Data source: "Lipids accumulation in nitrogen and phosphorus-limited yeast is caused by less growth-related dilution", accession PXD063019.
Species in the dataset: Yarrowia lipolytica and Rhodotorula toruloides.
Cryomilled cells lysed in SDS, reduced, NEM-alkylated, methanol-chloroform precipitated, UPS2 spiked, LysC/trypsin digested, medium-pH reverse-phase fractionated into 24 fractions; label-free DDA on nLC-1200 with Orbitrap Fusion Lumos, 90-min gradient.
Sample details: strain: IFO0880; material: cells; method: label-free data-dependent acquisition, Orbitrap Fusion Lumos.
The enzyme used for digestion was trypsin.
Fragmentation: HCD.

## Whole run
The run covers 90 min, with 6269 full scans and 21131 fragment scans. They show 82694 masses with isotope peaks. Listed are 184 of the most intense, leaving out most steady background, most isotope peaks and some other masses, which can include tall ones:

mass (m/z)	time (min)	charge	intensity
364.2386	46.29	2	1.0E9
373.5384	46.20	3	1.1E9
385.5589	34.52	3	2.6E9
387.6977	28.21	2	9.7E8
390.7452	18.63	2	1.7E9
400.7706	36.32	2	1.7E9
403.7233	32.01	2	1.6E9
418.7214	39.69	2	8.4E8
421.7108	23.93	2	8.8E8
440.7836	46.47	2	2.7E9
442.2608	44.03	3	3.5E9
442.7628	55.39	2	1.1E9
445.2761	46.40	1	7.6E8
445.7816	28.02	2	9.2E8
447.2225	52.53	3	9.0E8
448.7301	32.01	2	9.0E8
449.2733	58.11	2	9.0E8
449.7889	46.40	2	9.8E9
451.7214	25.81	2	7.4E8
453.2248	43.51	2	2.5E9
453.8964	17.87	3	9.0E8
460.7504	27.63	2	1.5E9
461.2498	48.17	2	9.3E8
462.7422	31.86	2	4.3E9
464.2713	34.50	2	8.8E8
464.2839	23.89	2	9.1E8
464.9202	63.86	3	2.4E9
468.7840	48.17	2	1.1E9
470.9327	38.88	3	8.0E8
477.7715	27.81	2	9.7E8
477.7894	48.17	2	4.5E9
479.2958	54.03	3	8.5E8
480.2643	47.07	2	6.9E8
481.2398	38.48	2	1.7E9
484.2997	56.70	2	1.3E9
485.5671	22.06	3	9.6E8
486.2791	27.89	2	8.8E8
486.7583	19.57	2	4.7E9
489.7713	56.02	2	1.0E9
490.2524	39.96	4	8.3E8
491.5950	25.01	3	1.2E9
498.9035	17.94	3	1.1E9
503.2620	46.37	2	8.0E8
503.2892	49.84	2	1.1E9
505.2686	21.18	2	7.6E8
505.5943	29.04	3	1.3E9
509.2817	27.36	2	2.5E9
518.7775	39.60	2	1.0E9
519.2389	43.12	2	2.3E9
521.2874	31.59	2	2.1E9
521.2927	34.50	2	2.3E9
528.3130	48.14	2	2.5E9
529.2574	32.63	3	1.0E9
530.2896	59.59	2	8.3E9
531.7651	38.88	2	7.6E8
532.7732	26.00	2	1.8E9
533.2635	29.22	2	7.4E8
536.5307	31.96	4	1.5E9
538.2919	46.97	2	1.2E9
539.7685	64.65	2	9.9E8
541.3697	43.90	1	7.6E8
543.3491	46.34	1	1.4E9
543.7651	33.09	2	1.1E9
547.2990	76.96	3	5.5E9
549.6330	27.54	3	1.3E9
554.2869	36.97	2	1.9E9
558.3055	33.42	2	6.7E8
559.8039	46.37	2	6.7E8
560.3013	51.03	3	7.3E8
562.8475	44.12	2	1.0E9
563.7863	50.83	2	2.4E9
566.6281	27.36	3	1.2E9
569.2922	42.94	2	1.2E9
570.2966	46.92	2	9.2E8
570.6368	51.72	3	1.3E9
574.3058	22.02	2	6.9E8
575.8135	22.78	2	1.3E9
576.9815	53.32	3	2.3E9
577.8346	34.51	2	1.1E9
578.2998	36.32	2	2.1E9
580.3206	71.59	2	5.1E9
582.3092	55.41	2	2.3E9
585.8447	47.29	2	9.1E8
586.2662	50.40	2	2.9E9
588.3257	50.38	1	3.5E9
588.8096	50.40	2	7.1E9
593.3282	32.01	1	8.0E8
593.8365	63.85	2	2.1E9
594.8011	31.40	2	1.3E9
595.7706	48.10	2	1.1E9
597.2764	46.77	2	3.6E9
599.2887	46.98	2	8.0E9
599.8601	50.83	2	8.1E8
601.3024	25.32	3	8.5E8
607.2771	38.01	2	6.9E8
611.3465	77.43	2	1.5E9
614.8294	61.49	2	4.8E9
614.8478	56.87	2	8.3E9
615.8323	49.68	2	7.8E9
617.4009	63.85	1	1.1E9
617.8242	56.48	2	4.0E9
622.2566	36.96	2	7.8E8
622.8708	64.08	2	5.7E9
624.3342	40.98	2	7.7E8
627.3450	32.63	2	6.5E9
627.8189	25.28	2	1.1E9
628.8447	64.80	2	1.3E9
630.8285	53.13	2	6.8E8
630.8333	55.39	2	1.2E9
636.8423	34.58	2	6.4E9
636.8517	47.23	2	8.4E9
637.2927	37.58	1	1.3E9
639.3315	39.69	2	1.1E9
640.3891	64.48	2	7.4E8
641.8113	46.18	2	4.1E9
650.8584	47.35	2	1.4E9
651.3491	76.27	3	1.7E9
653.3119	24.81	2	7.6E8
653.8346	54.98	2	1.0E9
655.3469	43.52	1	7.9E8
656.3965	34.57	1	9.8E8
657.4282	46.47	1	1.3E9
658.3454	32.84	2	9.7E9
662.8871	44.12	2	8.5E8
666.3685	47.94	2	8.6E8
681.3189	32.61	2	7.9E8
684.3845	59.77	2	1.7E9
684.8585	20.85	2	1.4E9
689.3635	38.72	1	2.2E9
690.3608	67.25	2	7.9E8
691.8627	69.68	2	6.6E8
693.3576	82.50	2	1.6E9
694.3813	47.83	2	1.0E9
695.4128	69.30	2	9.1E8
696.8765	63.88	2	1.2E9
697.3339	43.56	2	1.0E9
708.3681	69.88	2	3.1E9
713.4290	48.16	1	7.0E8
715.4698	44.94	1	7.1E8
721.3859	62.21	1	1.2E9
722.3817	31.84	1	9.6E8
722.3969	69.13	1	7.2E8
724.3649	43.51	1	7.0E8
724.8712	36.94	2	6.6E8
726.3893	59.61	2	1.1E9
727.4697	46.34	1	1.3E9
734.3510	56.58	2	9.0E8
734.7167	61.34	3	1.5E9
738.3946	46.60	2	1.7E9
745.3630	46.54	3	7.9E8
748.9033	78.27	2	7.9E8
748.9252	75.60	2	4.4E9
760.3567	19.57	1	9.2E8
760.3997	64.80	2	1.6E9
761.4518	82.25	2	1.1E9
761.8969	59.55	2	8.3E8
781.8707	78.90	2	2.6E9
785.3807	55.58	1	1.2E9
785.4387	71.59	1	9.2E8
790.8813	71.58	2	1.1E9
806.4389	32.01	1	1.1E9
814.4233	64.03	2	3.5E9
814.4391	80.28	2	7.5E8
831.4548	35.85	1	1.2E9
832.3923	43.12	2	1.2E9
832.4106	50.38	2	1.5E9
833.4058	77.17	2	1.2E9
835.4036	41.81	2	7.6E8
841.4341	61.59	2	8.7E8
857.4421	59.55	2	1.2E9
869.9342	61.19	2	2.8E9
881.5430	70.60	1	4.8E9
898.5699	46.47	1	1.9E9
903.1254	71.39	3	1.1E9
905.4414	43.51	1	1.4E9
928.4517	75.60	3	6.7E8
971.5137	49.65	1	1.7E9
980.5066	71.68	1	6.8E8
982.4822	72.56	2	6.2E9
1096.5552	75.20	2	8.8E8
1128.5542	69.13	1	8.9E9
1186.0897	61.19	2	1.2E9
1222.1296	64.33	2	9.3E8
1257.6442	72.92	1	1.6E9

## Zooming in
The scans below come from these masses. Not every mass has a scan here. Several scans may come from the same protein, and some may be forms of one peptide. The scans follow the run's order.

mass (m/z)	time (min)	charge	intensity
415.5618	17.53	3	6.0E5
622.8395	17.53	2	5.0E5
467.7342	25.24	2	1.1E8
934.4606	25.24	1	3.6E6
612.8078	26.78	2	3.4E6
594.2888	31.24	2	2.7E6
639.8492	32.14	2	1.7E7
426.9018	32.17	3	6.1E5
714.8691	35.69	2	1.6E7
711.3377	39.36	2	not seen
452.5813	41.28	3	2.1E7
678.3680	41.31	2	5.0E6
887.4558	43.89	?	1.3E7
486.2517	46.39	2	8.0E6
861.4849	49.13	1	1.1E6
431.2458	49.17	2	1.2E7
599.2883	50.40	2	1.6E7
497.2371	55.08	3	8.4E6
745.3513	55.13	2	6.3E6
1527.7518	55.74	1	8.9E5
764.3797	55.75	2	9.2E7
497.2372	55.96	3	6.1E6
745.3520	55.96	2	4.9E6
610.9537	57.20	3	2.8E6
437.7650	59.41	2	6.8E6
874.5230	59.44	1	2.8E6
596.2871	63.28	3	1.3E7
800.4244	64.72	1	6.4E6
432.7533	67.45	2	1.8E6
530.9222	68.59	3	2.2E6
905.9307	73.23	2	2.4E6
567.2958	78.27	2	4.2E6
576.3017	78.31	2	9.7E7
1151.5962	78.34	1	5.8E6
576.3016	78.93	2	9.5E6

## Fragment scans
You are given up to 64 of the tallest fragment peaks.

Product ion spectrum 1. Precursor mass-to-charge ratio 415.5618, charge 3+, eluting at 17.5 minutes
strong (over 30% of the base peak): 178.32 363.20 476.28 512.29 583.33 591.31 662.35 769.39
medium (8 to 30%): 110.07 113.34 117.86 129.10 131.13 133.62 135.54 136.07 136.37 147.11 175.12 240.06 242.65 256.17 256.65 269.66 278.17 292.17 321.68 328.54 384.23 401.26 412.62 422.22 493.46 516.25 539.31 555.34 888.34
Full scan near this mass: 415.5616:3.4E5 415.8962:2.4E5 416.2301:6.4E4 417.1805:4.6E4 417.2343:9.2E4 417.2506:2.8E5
Peptide call: VRQQAADLTSR [firm]
From: Small nuclear ribonucleoprotein (Rt10032_c05g2427, A0A511KDF1)
Interpreted peaks: y_1 (175.12) | y_3 (363.20) | y_4 (476.28) | y_5 (591.31) | y_6 (662.35) | b_2 (256.17) | b_3 (384.23) | b_4 (512.29) | b_4(2+) (256.65) | b_5 (583.33) | b_5(2+) (292.17) | b_7 (769.39) | y_8-H2O(2+) (422.22)

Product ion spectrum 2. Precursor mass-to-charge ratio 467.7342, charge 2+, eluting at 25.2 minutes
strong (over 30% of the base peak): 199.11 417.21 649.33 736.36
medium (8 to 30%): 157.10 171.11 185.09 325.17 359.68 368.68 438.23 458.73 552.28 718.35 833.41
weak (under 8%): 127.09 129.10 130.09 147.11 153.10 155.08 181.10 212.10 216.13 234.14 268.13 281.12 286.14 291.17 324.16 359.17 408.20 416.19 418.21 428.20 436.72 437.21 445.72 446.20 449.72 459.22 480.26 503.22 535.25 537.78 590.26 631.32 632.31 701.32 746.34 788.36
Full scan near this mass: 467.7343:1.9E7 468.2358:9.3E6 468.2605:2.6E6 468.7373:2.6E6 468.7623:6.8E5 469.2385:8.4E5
Peptide call: TPSPNFGSK [firm]
From: BY PROTMAP: gi|472583341|gb|EMS20984.1| ribonuclease III [Rhodosporidium toruloides NP11] gi|647401870|emb|CDR48225.1| RHTO0S16e03950g1_1 [Rhodosporidium toruloides] (FGENESH: predicted gene_2.170, A0A0K3C9D9)
Interpreted peaks: y_1 (147.11) | y_2 (234.14) | y_3 (291.17) | y_4 (438.23) | y_5 (552.28) | y_6 (649.33) | y_6(2+) (325.17) | y_7 (736.36) | y_7(2+) (368.68) | y_8 (833.41) | y_8(2+) (417.21) | b_2 (199.11) | b_3 (286.14) | b_7 (701.32) | b_8 (788.36) | y_1-H2O (129.10) | y_1-NH3 (130.09) | y_2-H2O (216.13) | y_5-NH3 (535.25) | y_6-H2O (631.32) | y_6-NH3 (632.31) | y_7-H2O (718.35) | y_7-H2O(2+) (359.68) | y_8-H2O(2+) (408.20) | b_2-H2O (181.10) | b_3-H2O (268.13) | a_2 (171.11) | parent-H2O(2+) (458.73) | parent-NH3(2+) (459.22) | internal PS-CO (157.10) | internal PS (185.09) | internal PN (212.10) | internal PNF (359.17) | internal PNFG (416.19) | internal SPNF (446.20) | internal PNFGS (503.22)

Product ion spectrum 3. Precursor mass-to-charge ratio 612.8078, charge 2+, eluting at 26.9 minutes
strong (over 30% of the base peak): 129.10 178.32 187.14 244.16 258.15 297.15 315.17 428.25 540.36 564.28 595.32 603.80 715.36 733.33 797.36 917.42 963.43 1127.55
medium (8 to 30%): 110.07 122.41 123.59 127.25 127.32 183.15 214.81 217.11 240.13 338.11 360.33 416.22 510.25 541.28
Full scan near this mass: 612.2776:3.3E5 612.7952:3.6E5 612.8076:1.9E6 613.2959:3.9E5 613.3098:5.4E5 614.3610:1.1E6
Peptide call: PPLSDGTEPSPK [good]
From: F-actin-capping protein subunit beta (FGENESH: predicted gene_10.7, A0A0K3CI44)
Interpreted peaks: y_2 (244.16) | y_4 (428.25) | y_7 (715.36) | y_9 (917.42) | y_11 (1127.55) | y_11(2+) (564.28) | b_5 (510.25) | b_8 (797.36) | y_1-H2O (129.10) | b_10-H2O (963.43) | parent-H2O(2+) (603.80)

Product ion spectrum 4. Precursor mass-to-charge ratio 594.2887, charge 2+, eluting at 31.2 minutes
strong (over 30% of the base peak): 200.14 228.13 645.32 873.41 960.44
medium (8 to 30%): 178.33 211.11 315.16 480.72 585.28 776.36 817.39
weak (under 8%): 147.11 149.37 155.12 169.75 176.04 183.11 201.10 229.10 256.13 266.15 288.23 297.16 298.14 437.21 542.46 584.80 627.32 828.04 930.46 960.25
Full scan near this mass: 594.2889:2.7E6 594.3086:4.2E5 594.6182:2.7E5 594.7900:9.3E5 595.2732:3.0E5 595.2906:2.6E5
Peptide call: NLSPMPASNEK [firm]
From: BY PROTMAP: gi|472583341|gb|EMS20984.1| ribonuclease III [Rhodosporidium toruloides NP11] gi|647401870|emb|CDR48225.1| RHTO0S16e03950g1_1 [Rhodosporidium toruloides] (FGENESH: predicted gene_2.170, A0A0K3C9D9)
Interpreted peaks: y_1 (147.11) | y_6 (645.32) | y_7 (776.36) | y_8 (873.41) | y_8(2+) (437.21) | y_9 (960.44) | y_9(2+) (480.72) | b_2 (228.13) | b_3 (315.16) | b_2-NH3 (211.11) | b_3-H2O (297.16) | b_3-NH3 (298.14) | a_2 (200.14) | parent-H2O(2+) (585.28) | internal PM-CO (201.10) | internal PM (229.10) | internal PAS (256.13)

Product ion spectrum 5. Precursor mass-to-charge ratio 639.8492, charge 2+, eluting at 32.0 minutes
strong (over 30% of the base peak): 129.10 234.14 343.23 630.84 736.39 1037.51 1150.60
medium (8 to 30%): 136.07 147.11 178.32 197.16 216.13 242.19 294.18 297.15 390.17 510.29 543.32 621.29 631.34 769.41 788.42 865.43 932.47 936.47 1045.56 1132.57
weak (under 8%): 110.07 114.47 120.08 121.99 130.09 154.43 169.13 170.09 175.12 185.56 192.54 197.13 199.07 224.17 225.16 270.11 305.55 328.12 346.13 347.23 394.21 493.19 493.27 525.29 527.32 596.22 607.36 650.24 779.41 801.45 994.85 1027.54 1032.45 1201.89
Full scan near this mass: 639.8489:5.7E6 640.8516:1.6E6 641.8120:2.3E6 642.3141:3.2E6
Peptide call: KLTAEPEYISK [firm]
From: BY PROTMAP: gi|472586536|gb|EMS24055.1| ATP-dependent DNA helicase Hrp3 [Rhodosporidium toruloides NP11] gi|647397939|emb|CDR41387.1| RHTO0S06e01398g1_1 [Rhodosporidium toruloides] (FGENESH: predicted gene_2.58, A0A0K3C841)
Interpreted peaks: y_1 (147.11) | y_2 (234.14) | y_3 (347.23) | y_4 (510.29) | y_6 (736.39) | y_7 (865.43) | y_8 (936.47) | y_9 (1037.51) | y_10 (1150.60) | b_2 (242.19) | b_3 (343.23) | b_5 (543.32) | b_7 (769.41) | b_8 (932.47) | b_9 (1045.56) | b_10 (1132.57) | y_1-H2O (129.10) | y_1-NH3 (130.09) | y_2-H2O (216.13) | y_4-NH3 (493.27) | b_2-H2O (224.17) | b_2-NH3 (225.16) | b_9-H2O (1027.54) | parent-H2O(2+) (630.84) | parent-NH3(2+) (631.34) | internal PEY (390.17) | imm. Y (136.07)

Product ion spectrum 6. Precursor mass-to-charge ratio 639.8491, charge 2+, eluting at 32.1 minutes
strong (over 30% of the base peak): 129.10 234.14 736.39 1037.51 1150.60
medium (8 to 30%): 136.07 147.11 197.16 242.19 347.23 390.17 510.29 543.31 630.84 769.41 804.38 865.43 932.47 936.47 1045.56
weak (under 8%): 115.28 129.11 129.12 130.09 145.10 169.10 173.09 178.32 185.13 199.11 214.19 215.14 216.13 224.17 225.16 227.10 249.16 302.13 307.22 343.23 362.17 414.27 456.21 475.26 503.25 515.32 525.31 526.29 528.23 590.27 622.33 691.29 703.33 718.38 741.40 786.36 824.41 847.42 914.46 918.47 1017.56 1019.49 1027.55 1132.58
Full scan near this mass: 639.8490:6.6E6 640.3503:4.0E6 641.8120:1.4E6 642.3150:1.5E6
The same precursor as scan 5 and at about the same time. Shared peaks include that scan's y_2, y_3, y_4, y_6, y_7, y_8, y_9 and y_10.
Peptide call: KLTAEPEYISK [firm]
From: BY PROTMAP: gi|472586536|gb|EMS24055.1| ATP-dependent DNA helicase Hrp3 [Rhodosporidium toruloides NP11] gi|647397939|emb|CDR41387.1| RHTO0S06e01398g1_1 [Rhodosporidium toruloides] (FGENESH: predicted gene_2.58, A0A0K3C841)
Interpreted peaks: y_1 (147.11) | y_2 (234.14) | y_3 (347.23) | y_4 (510.29) | y_6 (736.39) | y_7 (865.43) | y_8 (936.47) | y_9 (1037.51) | y_10 (1150.60) | b_2 (242.19) | b_3 (343.23) | b_4 (414.27) | b_5 (543.31) | b_7 (769.41) | b_8 (932.47) | b_9 (1045.56) | b_10 (1132.58) | y_1-H2O (129.10) | y_1-NH3 (130.09) | y_2-H2O (216.13) | y_6-H2O (718.38) | y_7-H2O (847.42) | b_2-H2O (224.17) | b_2-NH3 (225.16) | b_5-H2O (525.31) | b_5-NH3 (526.29) | b_8-H2O (914.46) | b_9-H2O (1027.55) | a_2 (214.19) | a_5 (515.32) | a_9 (1017.56) | parent-H2O(2+) (630.84) | internal TA-CO (145.10) | internal TA (173.09) | internal EP-CO (199.11) | internal LT (215.14) | internal EP (227.10) | internal TAE (302.13) | internal PEY (390.17) | internal PEYI (503.25) | imm. Y (136.07)

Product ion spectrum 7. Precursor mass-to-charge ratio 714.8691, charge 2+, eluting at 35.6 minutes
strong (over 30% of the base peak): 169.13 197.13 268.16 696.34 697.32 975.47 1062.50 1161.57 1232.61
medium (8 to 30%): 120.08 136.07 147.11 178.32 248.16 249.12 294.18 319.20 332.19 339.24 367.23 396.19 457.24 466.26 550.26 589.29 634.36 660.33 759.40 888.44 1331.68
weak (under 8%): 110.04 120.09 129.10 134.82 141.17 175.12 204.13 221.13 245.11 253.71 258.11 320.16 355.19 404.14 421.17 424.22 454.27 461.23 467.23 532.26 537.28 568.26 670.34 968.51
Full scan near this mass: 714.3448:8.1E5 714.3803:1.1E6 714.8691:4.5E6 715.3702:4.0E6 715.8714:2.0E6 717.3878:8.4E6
Peptide call: PVAVSSEVAGAEGAGK [firm]
From: F-actin-capping protein subunit beta (FGENESH: predicted gene_10.7, A0A0K3CI44)
Interpreted peaks: y_1 (147.11) | y_2 (204.13) | y_4 (332.19) | y_5 (461.23) | y_6 (532.26) | y_7 (589.29) | y_8 (660.33) | y_9 (759.40) | y_10 (888.44) | y_11 (975.47) | y_12 (1062.50) | y_13 (1161.57) | y_14 (1232.61) | y_15 (1331.68) | b_2 (197.13) | b_3 (268.16) | b_4 (367.23) | b_5 (454.27) | b_7 (670.34) | b_11 (968.51) | y_1-H2O (129.10) | a_2 (169.13) | a_4 (339.24) | internal GAE (258.11)

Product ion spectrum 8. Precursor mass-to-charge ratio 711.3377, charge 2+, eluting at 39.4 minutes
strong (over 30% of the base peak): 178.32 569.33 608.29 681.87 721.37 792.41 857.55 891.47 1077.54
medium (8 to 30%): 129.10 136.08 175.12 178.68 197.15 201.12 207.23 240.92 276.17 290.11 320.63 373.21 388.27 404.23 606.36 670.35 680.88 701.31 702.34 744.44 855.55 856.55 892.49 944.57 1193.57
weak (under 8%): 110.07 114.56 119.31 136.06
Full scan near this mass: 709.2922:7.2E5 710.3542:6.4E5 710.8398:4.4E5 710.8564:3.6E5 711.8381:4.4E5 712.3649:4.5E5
Peptide call: ASGEGEVALGGSMTR [firm]
From: F-actin-capping protein subunit beta (FGENESH: predicted gene_10.7, A0A0K3CI44)
Interpreted peaks: y_1 (175.12) | y_2 (276.17) | y_6 (608.29) | y_7 (721.37) | y_8 (792.41) | y_9 (891.47) | y_11 (1077.54) | b_8 (701.31) | parent-H2O(2+) (702.34)

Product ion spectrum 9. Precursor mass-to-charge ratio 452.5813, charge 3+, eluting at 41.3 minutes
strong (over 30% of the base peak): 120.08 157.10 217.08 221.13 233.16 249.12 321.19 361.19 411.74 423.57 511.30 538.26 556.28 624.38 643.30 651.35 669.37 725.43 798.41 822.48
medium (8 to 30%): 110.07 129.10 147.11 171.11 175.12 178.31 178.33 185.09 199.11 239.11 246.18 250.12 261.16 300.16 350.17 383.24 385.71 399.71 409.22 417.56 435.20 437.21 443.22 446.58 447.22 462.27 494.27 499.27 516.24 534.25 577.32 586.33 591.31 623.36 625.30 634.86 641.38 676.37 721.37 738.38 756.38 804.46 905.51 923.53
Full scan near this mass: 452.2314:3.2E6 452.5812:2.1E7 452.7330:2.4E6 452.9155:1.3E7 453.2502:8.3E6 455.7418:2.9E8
Peptide call: SPTFTPTLQHVK [firm]
From: Uncharacterized protein (FGENESH: predicted gene_6.268, A0A0K3CG40)
Interpreted peaks: y_1 (147.11) | y_2 (246.18) | y_3 (383.24) | y_4 (511.30) | y_5 (624.38) | y_6 (725.43) | y_7 (822.48) | y_7(2+) (411.74) | y_8 (923.53) | y_8(2+) (462.27) | y_11(3+) (423.57) | b_2 (185.09) | b_5 (534.25) | y_1-H2O (129.10) | y_4-NH3 (494.27) | y_7-H2O (804.46) | y_8-H2O (905.51) | y_10-H2O(2+) (577.32) | b_5-H2O (516.24) | a_2 (157.10) | parent-H2O(3+) (446.58) | internal PT-CO (171.11) | internal PT (199.11) | internal TF-CO (221.13) | internal TF (249.12) | internal TFT (350.17) | internal PTFT (447.22) | internal PTLQHV (676.37) | imm. H (110.07) | imm. F (120.08)

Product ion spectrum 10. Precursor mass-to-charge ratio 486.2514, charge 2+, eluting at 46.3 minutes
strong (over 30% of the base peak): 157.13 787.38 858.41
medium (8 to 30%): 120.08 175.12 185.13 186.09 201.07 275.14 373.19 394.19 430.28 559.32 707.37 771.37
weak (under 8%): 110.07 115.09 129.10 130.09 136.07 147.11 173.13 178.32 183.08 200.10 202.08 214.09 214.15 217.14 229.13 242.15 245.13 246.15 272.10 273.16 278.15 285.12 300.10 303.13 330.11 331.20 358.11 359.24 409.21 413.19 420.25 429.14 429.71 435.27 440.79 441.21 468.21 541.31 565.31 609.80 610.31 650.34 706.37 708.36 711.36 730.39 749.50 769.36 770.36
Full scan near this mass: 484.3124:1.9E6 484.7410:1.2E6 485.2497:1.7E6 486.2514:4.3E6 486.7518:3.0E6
Peptide call: LAC(nem)EALAR [firm]
From: RHTO0S06e01002g1_1 (RHTO0S_06e01002g, A0A061B2W1)
Interpreted peaks: y_1 (175.12) | y_2 (246.15) | y_3 (359.24) | y_4 (430.28) | y_5 (559.32) | y_6 (787.38) | y_6(2+) (394.19) | y_7 (858.41) | y_7(2+) (429.71) | b_2 (185.13) | b_3 (413.19) | y_2-NH3 (229.13) | y_5-H2O (541.31) | a_2 (157.13) | internal AC(nem)-CO (272.10) | internal AC(nem) (300.10) | internal C(nem)E-CO (330.11) | internal C(nem)E (358.11) | internal AC(nem)E (429.14)

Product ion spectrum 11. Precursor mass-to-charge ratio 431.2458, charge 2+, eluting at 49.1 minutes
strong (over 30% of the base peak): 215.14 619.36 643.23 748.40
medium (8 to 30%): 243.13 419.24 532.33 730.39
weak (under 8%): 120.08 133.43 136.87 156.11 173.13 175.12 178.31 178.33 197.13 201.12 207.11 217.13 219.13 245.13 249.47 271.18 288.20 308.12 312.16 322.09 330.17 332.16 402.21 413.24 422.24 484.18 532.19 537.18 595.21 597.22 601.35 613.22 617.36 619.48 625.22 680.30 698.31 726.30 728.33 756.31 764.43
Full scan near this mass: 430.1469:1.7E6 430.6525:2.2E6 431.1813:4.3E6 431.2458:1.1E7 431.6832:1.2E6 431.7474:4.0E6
Peptide call: LESIMLR [firm]
From: BY PROTMAP: gi|472586536|gb|EMS24055.1| ATP-dependent DNA helicase Hrp3 [Rhodosporidium toruloides NP11] gi|647397939|emb|CDR41387.1| RHTO0S06e01398g1_1 [Rhodosporidium toruloides] (FGENESH: predicted gene_2.58, A0A0K3C841)
Interpreted peaks: y_1 (175.12) | y_2 (288.20) | y_3 (419.24) | y_4 (532.33) | y_5 (619.36) | y_6 (748.40) | b_2 (243.13) | b_3 (330.17) | y_2-NH3 (271.18) | y_3-NH3 (402.21) | y_5-H2O (601.35) | y_6-H2O (730.39) | b_3-H2O (312.16) | a_2 (215.14) | parent-H2O(2+) (422.24) | internal SI-CO (173.13) | internal SI (201.12) | internal IM (245.13) | internal SIM (332.16)

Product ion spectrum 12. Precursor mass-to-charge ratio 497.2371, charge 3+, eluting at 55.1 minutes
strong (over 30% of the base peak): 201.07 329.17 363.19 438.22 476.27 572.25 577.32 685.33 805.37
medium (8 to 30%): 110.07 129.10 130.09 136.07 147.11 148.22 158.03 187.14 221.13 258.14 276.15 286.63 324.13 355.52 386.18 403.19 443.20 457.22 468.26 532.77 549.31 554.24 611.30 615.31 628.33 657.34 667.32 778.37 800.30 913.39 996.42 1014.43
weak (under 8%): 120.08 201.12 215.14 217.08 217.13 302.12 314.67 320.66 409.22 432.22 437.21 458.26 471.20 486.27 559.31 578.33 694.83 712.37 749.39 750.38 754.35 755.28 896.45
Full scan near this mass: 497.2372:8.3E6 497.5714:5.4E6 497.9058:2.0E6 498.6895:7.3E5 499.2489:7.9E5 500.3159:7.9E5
Peptide call: TFHADIC(nem)TLSEK [firm]
From: Albumin (ALB, P02768, Homo sapiens), a common contaminant
Interpreted peaks: y_1 (147.11) | y_2 (276.15) | y_3 (363.19) | y_4 (476.27) | y_5 (577.32) | y_6 (805.37) | y_6(2+) (403.19) | y_11(2+) (694.83) | b_3 (386.18) | b_4 (457.22) | b_5 (572.25) | b_5(2+) (286.63) | b_6 (685.33) | b_7 (913.39) | b_8 (1014.43) | y_1-H2O (129.10) | y_1-NH3 (130.09) | y_2-H2O (258.14) | y_4-H2O (458.26) | y_5-H2O (559.31) | b_5-H2O (554.24) | b_6-H2O (667.32) | b_8-H2O (996.42) | a_2 (221.13) | a_6 (657.34) | internal TL-CO (187.14) | internal LS (201.12) | internal TL (215.14) | internal SE (217.08) | internal HAD (324.13) | internal HADI (437.21) | internal FHAD (471.20) | imm. H (110.07) | imm. F (120.08)

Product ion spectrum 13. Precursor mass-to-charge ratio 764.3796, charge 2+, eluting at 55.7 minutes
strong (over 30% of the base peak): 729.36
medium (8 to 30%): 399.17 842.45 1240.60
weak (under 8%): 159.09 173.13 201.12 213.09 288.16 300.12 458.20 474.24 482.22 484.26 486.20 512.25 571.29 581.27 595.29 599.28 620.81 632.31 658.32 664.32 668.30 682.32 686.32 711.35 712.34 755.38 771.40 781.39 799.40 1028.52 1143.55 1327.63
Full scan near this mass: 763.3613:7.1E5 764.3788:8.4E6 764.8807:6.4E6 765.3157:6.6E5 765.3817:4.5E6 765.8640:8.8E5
Peptide call: TVSPDWIPGTGANGR [firm]
From: FGENESH: predicted gene_2.382 protein (FGENESH: predicted gene_2.382, A0A0K3C9N9)
Interpreted peaks: y_5 (474.24) | y_7 (632.31) | y_8 (729.36) | y_9 (842.45) | y_10 (1028.52) | y_11 (1143.55) | y_12 (1240.60) | y_12(2+) (620.81) | y_13 (1327.63) | y_13(2+) (664.32) | b_2 (201.12) | b_3 (288.16) | b_6 (686.32) | b_7 (799.40) | y_8-H2O (711.35) | y_8-NH3 (712.34) | b_5-H2O (482.22) | b_6-H2O (668.30) | b_7-H2O (781.39) | a_2 (173.13) | a_6 (658.32) | a_7 (771.40) | parent-H2O(2+) (755.38) | internal PD (213.09) | internal SPD (300.12) | internal PDW (399.17) | internal SPDW (486.20) | internal PDWI (512.25) | imm. W (159.09)

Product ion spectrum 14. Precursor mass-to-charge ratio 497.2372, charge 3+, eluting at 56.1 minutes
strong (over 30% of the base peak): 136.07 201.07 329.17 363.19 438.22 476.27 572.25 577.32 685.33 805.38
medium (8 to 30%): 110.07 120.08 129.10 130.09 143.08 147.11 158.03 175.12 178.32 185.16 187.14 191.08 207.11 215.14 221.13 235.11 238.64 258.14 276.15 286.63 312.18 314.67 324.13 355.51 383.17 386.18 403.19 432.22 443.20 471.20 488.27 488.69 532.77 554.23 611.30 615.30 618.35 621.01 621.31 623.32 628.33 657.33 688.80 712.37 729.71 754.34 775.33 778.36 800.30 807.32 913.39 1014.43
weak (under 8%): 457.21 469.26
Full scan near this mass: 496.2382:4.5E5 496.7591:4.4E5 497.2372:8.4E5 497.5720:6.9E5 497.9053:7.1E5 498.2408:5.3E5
The same precursor as scan 12. Shared peaks include scan 12's b_8, y_1, y_2, y_3, y_4, y_5, y_6 and y_6(2+).
Peptide call: TFHADIC(nem)TLSEK [firm]
From: Albumin (ALB, P02768, Homo sapiens), a common contaminant
Interpreted peaks: y_1 (147.11) | y_2 (276.15) | y_3 (363.19) | y_4 (476.27) | y_4(2+) (238.64) | y_5 (577.32) | y_6 (805.38) | y_6(2+) (403.19) | b_3 (386.18) | b_4 (457.21) | b_5 (572.25) | b_5(2+) (286.63) | b_6 (685.33) | b_7 (913.39) | b_8 (1014.43) | y_1-H2O (129.10) | y_1-NH3 (130.09) | y_2-H2O (258.14) | b_5-H2O (554.23) | a_2 (221.13) | a_6 (657.33) | internal TL-CO (187.14) | internal TL (215.14) | internal HAD (324.13) | internal FHAD (471.20) | imm. H (110.07) | imm. F (120.08)

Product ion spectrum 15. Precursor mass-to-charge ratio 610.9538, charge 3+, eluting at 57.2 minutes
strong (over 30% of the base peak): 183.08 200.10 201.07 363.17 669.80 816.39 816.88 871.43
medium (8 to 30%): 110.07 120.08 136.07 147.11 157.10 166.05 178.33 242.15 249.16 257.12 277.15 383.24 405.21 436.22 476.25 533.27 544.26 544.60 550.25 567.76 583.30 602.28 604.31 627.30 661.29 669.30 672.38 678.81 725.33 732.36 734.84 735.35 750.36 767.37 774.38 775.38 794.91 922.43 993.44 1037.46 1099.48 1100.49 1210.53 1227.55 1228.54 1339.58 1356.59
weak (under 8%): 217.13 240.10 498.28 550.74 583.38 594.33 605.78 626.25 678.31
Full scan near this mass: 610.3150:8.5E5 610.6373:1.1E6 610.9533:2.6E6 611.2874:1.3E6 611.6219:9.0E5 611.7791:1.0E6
Peptide call: AQYLQQC(nem)PFEDHVK [firm]
From: Albumin (ALB, P02768, Homo sapiens), a common contaminant
Interpreted peaks: y_1 (147.11) | y_3 (383.24) | y_5 (627.30) | y_6 (774.38) | y_7 (871.43) | y_7(2+) (436.22) | y_8 (1099.48) | y_8(2+) (550.25) | y_9 (1227.55) | y_10(2+) (678.31) | y_11(2+) (734.84) | y_12(2+) (816.39) | b_2 (200.10) | b_3 (363.17) | b_4 (476.25) | b_5 (604.31) | b_6 (732.36) | y_9-NH3 (1210.53) | y_10-H2O(2+) (669.30) | y_10-NH3(2+) (669.80) | b_2-NH3 (183.08) | internal LQ (242.15) | internal YL-CO (249.16) | internal QQ (257.12) | internal YL (277.15) | internal QYL (405.21) | internal QYLQ (533.27) | internal PFEDHV (725.33) | imm. H (110.07) | imm. F (120.08) | imm. Y (136.07) | y_8 iso1 (1100.49) | y_9 iso1 (1228.54)

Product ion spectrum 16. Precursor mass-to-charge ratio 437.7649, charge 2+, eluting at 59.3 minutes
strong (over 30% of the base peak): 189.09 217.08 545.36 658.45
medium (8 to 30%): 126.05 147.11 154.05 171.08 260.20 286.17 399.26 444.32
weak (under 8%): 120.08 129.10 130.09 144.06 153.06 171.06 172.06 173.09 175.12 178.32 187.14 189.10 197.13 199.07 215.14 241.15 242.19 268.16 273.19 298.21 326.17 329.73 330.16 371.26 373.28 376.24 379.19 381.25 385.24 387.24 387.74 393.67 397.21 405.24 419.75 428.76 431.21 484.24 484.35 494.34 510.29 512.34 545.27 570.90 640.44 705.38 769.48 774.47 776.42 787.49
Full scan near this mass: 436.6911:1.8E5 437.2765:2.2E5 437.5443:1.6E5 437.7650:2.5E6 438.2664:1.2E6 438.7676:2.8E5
Peptide call: SELTALLK [firm]
From: Sodium/hydrogen exchanger family-domain containing protein (AAT19DRAFT_15655, A0A2T0A7U1)
Interpreted peaks: y_1 (147.11) | y_2 (260.20) | y_3 (373.28) | y_4 (444.32) | y_5 (545.36) | y_5(2+) (273.19) | y_6 (658.45) | y_6(2+) (329.73) | y_7 (787.49) | b_2 (217.08) | b_3 (330.16) | b_4 (431.21) | y_1-H2O (129.10) | y_1-NH3 (130.09) | y_2-H2O (242.19) | y_6-H2O (640.44) | y_7-H2O (769.48) | y_7-H2O(2+) (385.24) | b_2-H2O (199.07) | b_5-H2O (484.24) | a_2 (189.09) | parent-H2O(2+) (428.76) | internal TA (173.09) | internal LT-CO (187.14) | internal LT-H2O (197.13) | internal LT (215.14) | internal LTA-H2O (268.16) | internal LTA (286.17) | internal ALL (298.21) | internal LTAL (399.26)

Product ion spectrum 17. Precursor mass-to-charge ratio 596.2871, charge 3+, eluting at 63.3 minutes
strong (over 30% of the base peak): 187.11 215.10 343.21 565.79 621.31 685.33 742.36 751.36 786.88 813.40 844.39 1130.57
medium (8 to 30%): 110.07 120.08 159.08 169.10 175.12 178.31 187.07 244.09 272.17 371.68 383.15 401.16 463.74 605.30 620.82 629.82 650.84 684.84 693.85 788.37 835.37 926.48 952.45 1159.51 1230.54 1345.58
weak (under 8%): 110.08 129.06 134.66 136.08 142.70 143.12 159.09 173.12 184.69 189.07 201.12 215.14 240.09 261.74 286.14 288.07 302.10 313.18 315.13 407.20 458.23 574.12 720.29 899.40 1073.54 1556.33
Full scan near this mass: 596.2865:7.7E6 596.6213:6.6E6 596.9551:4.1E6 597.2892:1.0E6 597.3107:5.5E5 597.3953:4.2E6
Peptide call: VDADQQGFLAHFDPAR [firm]
From: RHTO0S06e01002g1_1 (RHTO0S_06e01002g, A0A061B2W1)
Interpreted peaks: y_1 (175.12) | y_3 (343.21) | y_4 (458.23) | y_5 (605.30) | y_6 (742.36) | y_6(2+) (371.68) | y_7 (813.40) | y_7(2+) (407.20) | y_8 (926.48) | y_8(2+) (463.74) | y_9 (1073.54) | y_10 (1130.57) | y_10(2+) (565.79) | y_11(2+) (629.82) | y_12(2+) (693.85) | y_13(2+) (751.36) | y_14(2+) (786.88) | y_15(2+) (844.39) | b_2 (215.10) | b_3 (286.14) | b_4 (401.16) | y_11-H2O(2+) (620.82) | y_11-NH3(2+) (621.31) | y_12-H2O(2+) (684.84) | y_12-NH3(2+) (685.33) | b_4-H2O (383.15) | a_2 (187.11) | internal DA-CO (159.08) | internal PA (169.10) | internal DA (187.07) | internal DQ (244.09) | internal DAD (302.10) | internal ADQ (315.13) | imm. H (110.07) | imm. F (120.08)

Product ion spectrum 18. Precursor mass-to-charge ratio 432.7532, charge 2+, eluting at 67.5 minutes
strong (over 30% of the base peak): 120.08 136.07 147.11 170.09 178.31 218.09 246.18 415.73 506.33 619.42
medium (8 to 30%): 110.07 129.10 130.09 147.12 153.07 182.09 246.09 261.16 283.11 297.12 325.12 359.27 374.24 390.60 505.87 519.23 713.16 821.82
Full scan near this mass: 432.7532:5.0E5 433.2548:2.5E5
Peptide call: NMLFLVK [firm]
From: BY PROTMAP: gi|472586536|gb|EMS24055.1| ATP-dependent DNA helicase Hrp3 [Rhodosporidium toruloides NP11] gi|647397939|emb|CDR41387.1| RHTO0S06e01398g1_1 [Rhodosporidium toruloides] (FGENESH: predicted gene_2.58, A0A0K3C841)
Interpreted peaks: y_1 (147.11) | y_2 (246.18) | y_3 (359.27) | y_4 (506.33) | y_5 (619.42) | b_2 (246.09) | y_1-H2O (129.10) | y_1-NH3 (130.09) | a_2 (218.09) | internal LF (261.16) | internal LFL (374.24) | imm. F (120.08)

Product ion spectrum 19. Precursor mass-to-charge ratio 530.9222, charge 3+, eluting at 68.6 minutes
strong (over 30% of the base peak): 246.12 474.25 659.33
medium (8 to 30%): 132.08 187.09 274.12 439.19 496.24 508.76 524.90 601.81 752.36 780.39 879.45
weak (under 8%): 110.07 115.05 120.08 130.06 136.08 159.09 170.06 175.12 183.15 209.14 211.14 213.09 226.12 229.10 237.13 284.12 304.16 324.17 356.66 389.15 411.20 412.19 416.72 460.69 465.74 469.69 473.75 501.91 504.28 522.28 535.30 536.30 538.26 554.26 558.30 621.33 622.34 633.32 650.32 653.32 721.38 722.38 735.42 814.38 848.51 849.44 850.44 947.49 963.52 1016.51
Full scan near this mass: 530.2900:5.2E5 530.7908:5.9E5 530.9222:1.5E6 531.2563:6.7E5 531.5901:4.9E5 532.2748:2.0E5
Peptide call: SWDSVHVFESLER [firm]
From: F-actin-capping protein subunit beta (FGENESH: predicted gene_10.7, A0A0K3CI44)
Interpreted peaks: y_1 (175.12) | y_2 (304.16) | y_4 (504.28) | y_5 (633.32) | y_6 (780.39) | y_7 (879.45) | y_8 (1016.51) | y_8(2+) (508.76) | y_9(2+) (558.30) | y_10(2+) (601.81) | y_11(2+) (659.33) | y_12(2+) (752.36) | y_12(3+) (501.91) | b_2 (274.12) | b_3 (389.15) | b_6(2+) (356.66) | y_11-H2O(2+) (650.32) | a_2 (246.12) | internal VH-CO (209.14) | internal VH (237.13) | internal SVH (324.17) | internal DSVH (439.19) | imm. H (110.07) | imm. F (120.08) | imm. W (159.09)

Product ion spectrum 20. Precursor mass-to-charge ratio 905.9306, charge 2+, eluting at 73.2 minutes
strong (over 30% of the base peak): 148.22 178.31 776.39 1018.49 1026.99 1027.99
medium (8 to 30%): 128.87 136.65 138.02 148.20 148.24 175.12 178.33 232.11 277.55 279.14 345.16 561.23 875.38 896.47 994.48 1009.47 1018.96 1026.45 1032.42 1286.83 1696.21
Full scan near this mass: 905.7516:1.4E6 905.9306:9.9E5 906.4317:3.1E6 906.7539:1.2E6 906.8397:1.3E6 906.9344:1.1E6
Peptide call: unidentified

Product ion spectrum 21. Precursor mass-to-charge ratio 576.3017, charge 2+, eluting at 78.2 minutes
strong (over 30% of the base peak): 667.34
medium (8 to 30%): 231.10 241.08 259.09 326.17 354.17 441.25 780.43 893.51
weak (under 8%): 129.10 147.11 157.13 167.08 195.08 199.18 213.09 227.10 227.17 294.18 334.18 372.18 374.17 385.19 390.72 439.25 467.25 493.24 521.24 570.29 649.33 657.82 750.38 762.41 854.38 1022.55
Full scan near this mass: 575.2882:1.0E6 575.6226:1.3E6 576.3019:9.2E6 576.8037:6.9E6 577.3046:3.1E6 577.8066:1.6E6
Peptide call: EEILPEFFK [firm]
From: Small nuclear ribonucleoprotein (Rt10032_c05g2427, A0A511KDF1)
Interpreted peaks: y_1 (147.11) | y_2 (294.18) | y_3 (441.25) | y_4 (570.29) | y_5 (667.34) | y_5(2+) (334.18) | y_6 (780.43) | y_6(2+) (390.72) | y_7 (893.51) | y_8 (1022.55) | b_2 (259.09) | b_3 (372.18) | y_1-H2O (129.10) | y_5-H2O (649.33) | y_6-H2O (762.41) | b_2-H2O (241.08) | b_3-H2O (354.17) | b_4-H2O (467.25) | a_2 (231.10) | internal IL-CO (199.18) | internal PE (227.10) | internal IL (227.17) | internal PEF (374.17) | internal PEFF (521.24)

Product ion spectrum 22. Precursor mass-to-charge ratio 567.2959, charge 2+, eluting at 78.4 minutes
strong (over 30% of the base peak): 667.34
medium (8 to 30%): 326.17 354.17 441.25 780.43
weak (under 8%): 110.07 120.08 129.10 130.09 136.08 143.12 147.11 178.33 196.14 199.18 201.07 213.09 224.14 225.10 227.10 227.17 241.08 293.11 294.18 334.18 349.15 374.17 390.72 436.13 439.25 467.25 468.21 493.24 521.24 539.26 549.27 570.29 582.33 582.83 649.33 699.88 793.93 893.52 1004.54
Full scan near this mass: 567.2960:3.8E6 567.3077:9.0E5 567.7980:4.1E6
Compared with scan 21, this peptide measures about 18.01 Da lighter. Shared peaks include scan 21's y_2, y_3, y_4, y_5, y_5(2+), y_6, y_6(2+) and y_7. Moved by the same mass: that scan's b_2 to 241.08, b_3 to 354.17, y_8 to 1004.54.
Peptide call: EE(-h2o)ILPEFFK [tentative] / E(-h2o)EILPEFFK [speculative]
The doubt is over which residue is modified.
From: Small nuclear ribonucleoprotein (Rt10032_c05g2427, A0A511KDF1)
Interpreted peaks, assuming the first: y_1 (147.11) | y_2 (294.18) | y_3 (441.25) | y_4 (570.29) | y_5 (667.34) | y_5(2+) (334.18) | y_6 (780.43) | y_6(2+) (390.72) | y_7 (893.52) | y_8 (1004.54) | b_2 (241.08) | b_3 (354.17) | b_4 (467.25) | y_1-H2O (129.10) | y_1-NH3 (130.09) | y_5-H2O (649.33) | a_2 (213.09) | a_3 (326.17) | a_4 (439.25) | internal IL-CO (199.18) | internal PE (227.10) | internal IL (227.17) | internal PEF (374.17) | internal PEFF (521.24) | imm. F (120.08)

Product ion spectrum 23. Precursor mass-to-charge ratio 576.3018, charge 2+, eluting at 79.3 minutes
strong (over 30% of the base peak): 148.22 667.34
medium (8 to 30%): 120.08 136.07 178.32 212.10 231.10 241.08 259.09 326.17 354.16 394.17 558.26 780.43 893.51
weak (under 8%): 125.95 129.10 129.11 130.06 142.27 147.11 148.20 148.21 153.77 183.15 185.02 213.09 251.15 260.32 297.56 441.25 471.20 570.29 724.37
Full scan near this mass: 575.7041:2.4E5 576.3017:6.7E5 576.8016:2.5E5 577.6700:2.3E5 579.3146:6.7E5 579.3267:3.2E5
The same precursor as scan 21. The peaks in common include that scan's b_2, y_1, y_3, y_4, y_5, y_6 and y_7.
Peptide call: EEILPEFFK [firm]
From: Small nuclear ribonucleoprotein (Rt10032_c05g2427, A0A511KDF1)
Interpreted peaks: y_1 (147.11) | y_3 (441.25) | y_4 (570.29) | y_5 (667.34) | y_6 (780.43) | y_7 (893.51) | b_2 (259.09) | y_1-H2O (129.10) | b_2-H2O (241.08) | b_3-H2O (354.16) | a_2 (231.10) | imm. F (120.08)

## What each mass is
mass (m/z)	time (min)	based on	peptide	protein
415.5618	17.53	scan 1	VRQQAADLTSR	Small nuclear ribonucleoprotein (A0A511KDF1)
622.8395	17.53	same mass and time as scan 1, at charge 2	VRQQAADLTSR	Small nuclear ribonucleoprotein (A0A511KDF1)
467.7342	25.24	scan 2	TPSPNFGSK	BY PROTMAP: gi|472583341|gb|EMS20984.1| ribonuclease III [Rhodosporidium toruloides NP11] gi|647401870|emb|CDR48225.1| RHTO0S16e03950g1_1 [Rhodosporidium toruloides] (A0A0K3C9D9)
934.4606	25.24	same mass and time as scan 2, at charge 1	TPSPNFGSK	BY PROTMAP: gi|472583341|gb|EMS20984.1| ribonuclease III [Rhodosporidium toruloides NP11] gi|647401870|emb|CDR48225.1| RHTO0S16e03950g1_1 [Rhodosporidium toruloides] (A0A0K3C9D9)
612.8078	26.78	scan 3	PPLSDGTEPSPK	F-actin-capping protein subunit beta (A0A0K3CI44)
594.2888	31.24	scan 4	NLSPMPASNEK	BY PROTMAP: gi|472583341|gb|EMS20984.1| ribonuclease III [Rhodosporidium toruloides NP11] gi|647401870|emb|CDR48225.1| RHTO0S16e03950g1_1 [Rhodosporidium toruloides] (A0A0K3C9D9)
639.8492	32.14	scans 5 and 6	KLTAEPEYISK	BY PROTMAP: gi|472586536|gb|EMS24055.1| ATP-dependent DNA helicase Hrp3 [Rhodosporidium toruloides NP11] gi|647397939|emb|CDR41387.1| RHTO0S06e01398g1_1 [Rhodosporidium toruloides] (A0A0K3C841)
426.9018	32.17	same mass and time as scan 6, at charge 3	KLTAEPEYISK	BY PROTMAP: gi|472586536|gb|EMS24055.1| ATP-dependent DNA helicase Hrp3 [Rhodosporidium toruloides NP11] gi|647397939|emb|CDR41387.1| RHTO0S06e01398g1_1 [Rhodosporidium toruloides] (A0A0K3C841)
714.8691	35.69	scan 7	PVAVSSEVAGAEGAGK	F-actin-capping protein subunit beta (A0A0K3CI44)
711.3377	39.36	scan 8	ASGEGEVALGGSMTR	F-actin-capping protein subunit beta (A0A0K3CI44)
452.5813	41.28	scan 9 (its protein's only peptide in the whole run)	SPTFTPTLQHVK	Uncharacterized protein (A0A0K3CG40) (rests on one peptide)
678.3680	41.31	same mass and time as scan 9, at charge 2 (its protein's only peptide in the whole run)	SPTFTPTLQHVK	Uncharacterized protein (A0A0K3CG40) (rests on one peptide)
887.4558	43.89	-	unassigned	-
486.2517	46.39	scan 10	LAC(nem)EALAR	RHTO0S06e01002g1_1 (A0A061B2W1)
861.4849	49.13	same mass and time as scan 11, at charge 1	LESIMLR	BY PROTMAP: gi|472586536|gb|EMS24055.1| ATP-dependent DNA helicase Hrp3 [Rhodosporidium toruloides NP11] gi|647397939|emb|CDR41387.1| RHTO0S06e01398g1_1 [Rhodosporidium toruloides] (A0A0K3C841)
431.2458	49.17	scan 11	LESIMLR	BY PROTMAP: gi|472586536|gb|EMS24055.1| ATP-dependent DNA helicase Hrp3 [Rhodosporidium toruloides NP11] gi|647397939|emb|CDR41387.1| RHTO0S06e01398g1_1 [Rhodosporidium toruloides] (A0A0K3C841)
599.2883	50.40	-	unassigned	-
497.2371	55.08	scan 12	TFHADIC(nem)TLSEK	ALB of Homo sapiens, a contaminant
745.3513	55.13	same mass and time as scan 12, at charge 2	TFHADIC(nem)TLSEK	ALB of Homo sapiens, a contaminant
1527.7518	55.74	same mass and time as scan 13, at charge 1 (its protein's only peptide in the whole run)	TVSPDWIPGTGANGR	FGENESH: predicted gene_2.382 protein (A0A0K3C9N9) (rests on one peptide)
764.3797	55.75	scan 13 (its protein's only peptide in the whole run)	TVSPDWIPGTGANGR	FGENESH: predicted gene_2.382 protein (A0A0K3C9N9) (rests on one peptide)
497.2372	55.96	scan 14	TFHADIC(nem)TLSEK	ALB of Homo sapiens, a contaminant
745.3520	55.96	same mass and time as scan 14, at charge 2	TFHADIC(nem)TLSEK	ALB of Homo sapiens, a contaminant
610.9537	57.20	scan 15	AQYLQQC(nem)PFEDHVK	ALB of Homo sapiens, a contaminant
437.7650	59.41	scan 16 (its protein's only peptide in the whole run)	SELTALLK	Sodium/hydrogen exchanger family-domain containing protein (A0A2T0A7U1) (rests on one peptide)
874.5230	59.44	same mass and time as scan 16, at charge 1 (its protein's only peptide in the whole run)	SELTALLK	Sodium/hydrogen exchanger family-domain containing protein (A0A2T0A7U1) (rests on one peptide)
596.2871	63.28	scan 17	VDADQQGFLAHFDPAR	RHTO0S06e01002g1_1 (A0A061B2W1)
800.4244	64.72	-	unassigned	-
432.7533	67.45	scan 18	NMLFLVK	BY PROTMAP: gi|472586536|gb|EMS24055.1| ATP-dependent DNA helicase Hrp3 [Rhodosporidium toruloides NP11] gi|647397939|emb|CDR41387.1| RHTO0S06e01398g1_1 [Rhodosporidium toruloides] (A0A0K3C841)
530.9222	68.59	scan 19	SWDSVHVFESLER	F-actin-capping protein subunit beta (A0A0K3CI44)
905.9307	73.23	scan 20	unassigned	-
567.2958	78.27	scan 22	EE(-h2o)ILPEFFK (site uncertain)	Small nuclear ribonucleoprotein (A0A511KDF1)
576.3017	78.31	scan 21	EEILPEFFK	Small nuclear ribonucleoprotein (A0A511KDF1)
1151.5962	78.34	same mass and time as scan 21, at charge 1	EEILPEFFK	Small nuclear ribonucleoprotein (A0A511KDF1)
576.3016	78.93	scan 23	EEILPEFFK	Small nuclear ribonucleoprotein (A0A511KDF1)

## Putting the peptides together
- Scans 1, 21, 22 and 23: 2 peptides of Small nuclear ribonucleoprotein (Rt10032_c05g2427, A0A511KDF1). These scans cover residues 719-727 and 858-868 of its 1217 residues.
- Scans 2 and 4: 2 peptides of BY PROTMAP: gi|472583341|gb|EMS20984.1| ribonuclease III [Rhodosporidium toruloides NP11] gi|647401870|emb|CDR48225.1| RHTO0S16e03950g1_1 [Rhodosporidium toruloides] (FGENESH: predicted gene_2.170, A0A0K3C9D9). These scans cover residues 178-186 and 528-538 of its 540 residues.
- Scans 3, 7, 8 and 19: 4 peptides of F-actin-capping protein subunit beta (FGENESH: predicted gene_10.7, A0A0K3CI44). These scans cover residues 80-91, 145-157 and 176-206 of its 290 residues.
- Scans 5, 6, 11 and 18: 3 peptides of BY PROTMAP: gi|472586536|gb|EMS24055.1| ATP-dependent DNA helicase Hrp3 [Rhodosporidium toruloides NP11] gi|647397939|emb|CDR41387.1| RHTO0S06e01398g1_1 [Rhodosporidium toruloides] (FGENESH: predicted gene_2.58, A0A0K3C841). These scans cover residues 339-345, 494-504 and 714-720 of its 1636 residues.
- Scans 10 and 17: 2 peptides of RHTO0S06e01002g1_1 (RHTO0S_06e01002g, A0A061B2W1). These scans cover residues 124-131 and 212-227 of its 661 residues.
- Scans 12, 14 and 15: 2 peptides of Albumin (ALB, P02768, Homo sapiens), a common contaminant. These scans cover residues 52-65 and 532-543 of its 609 residues.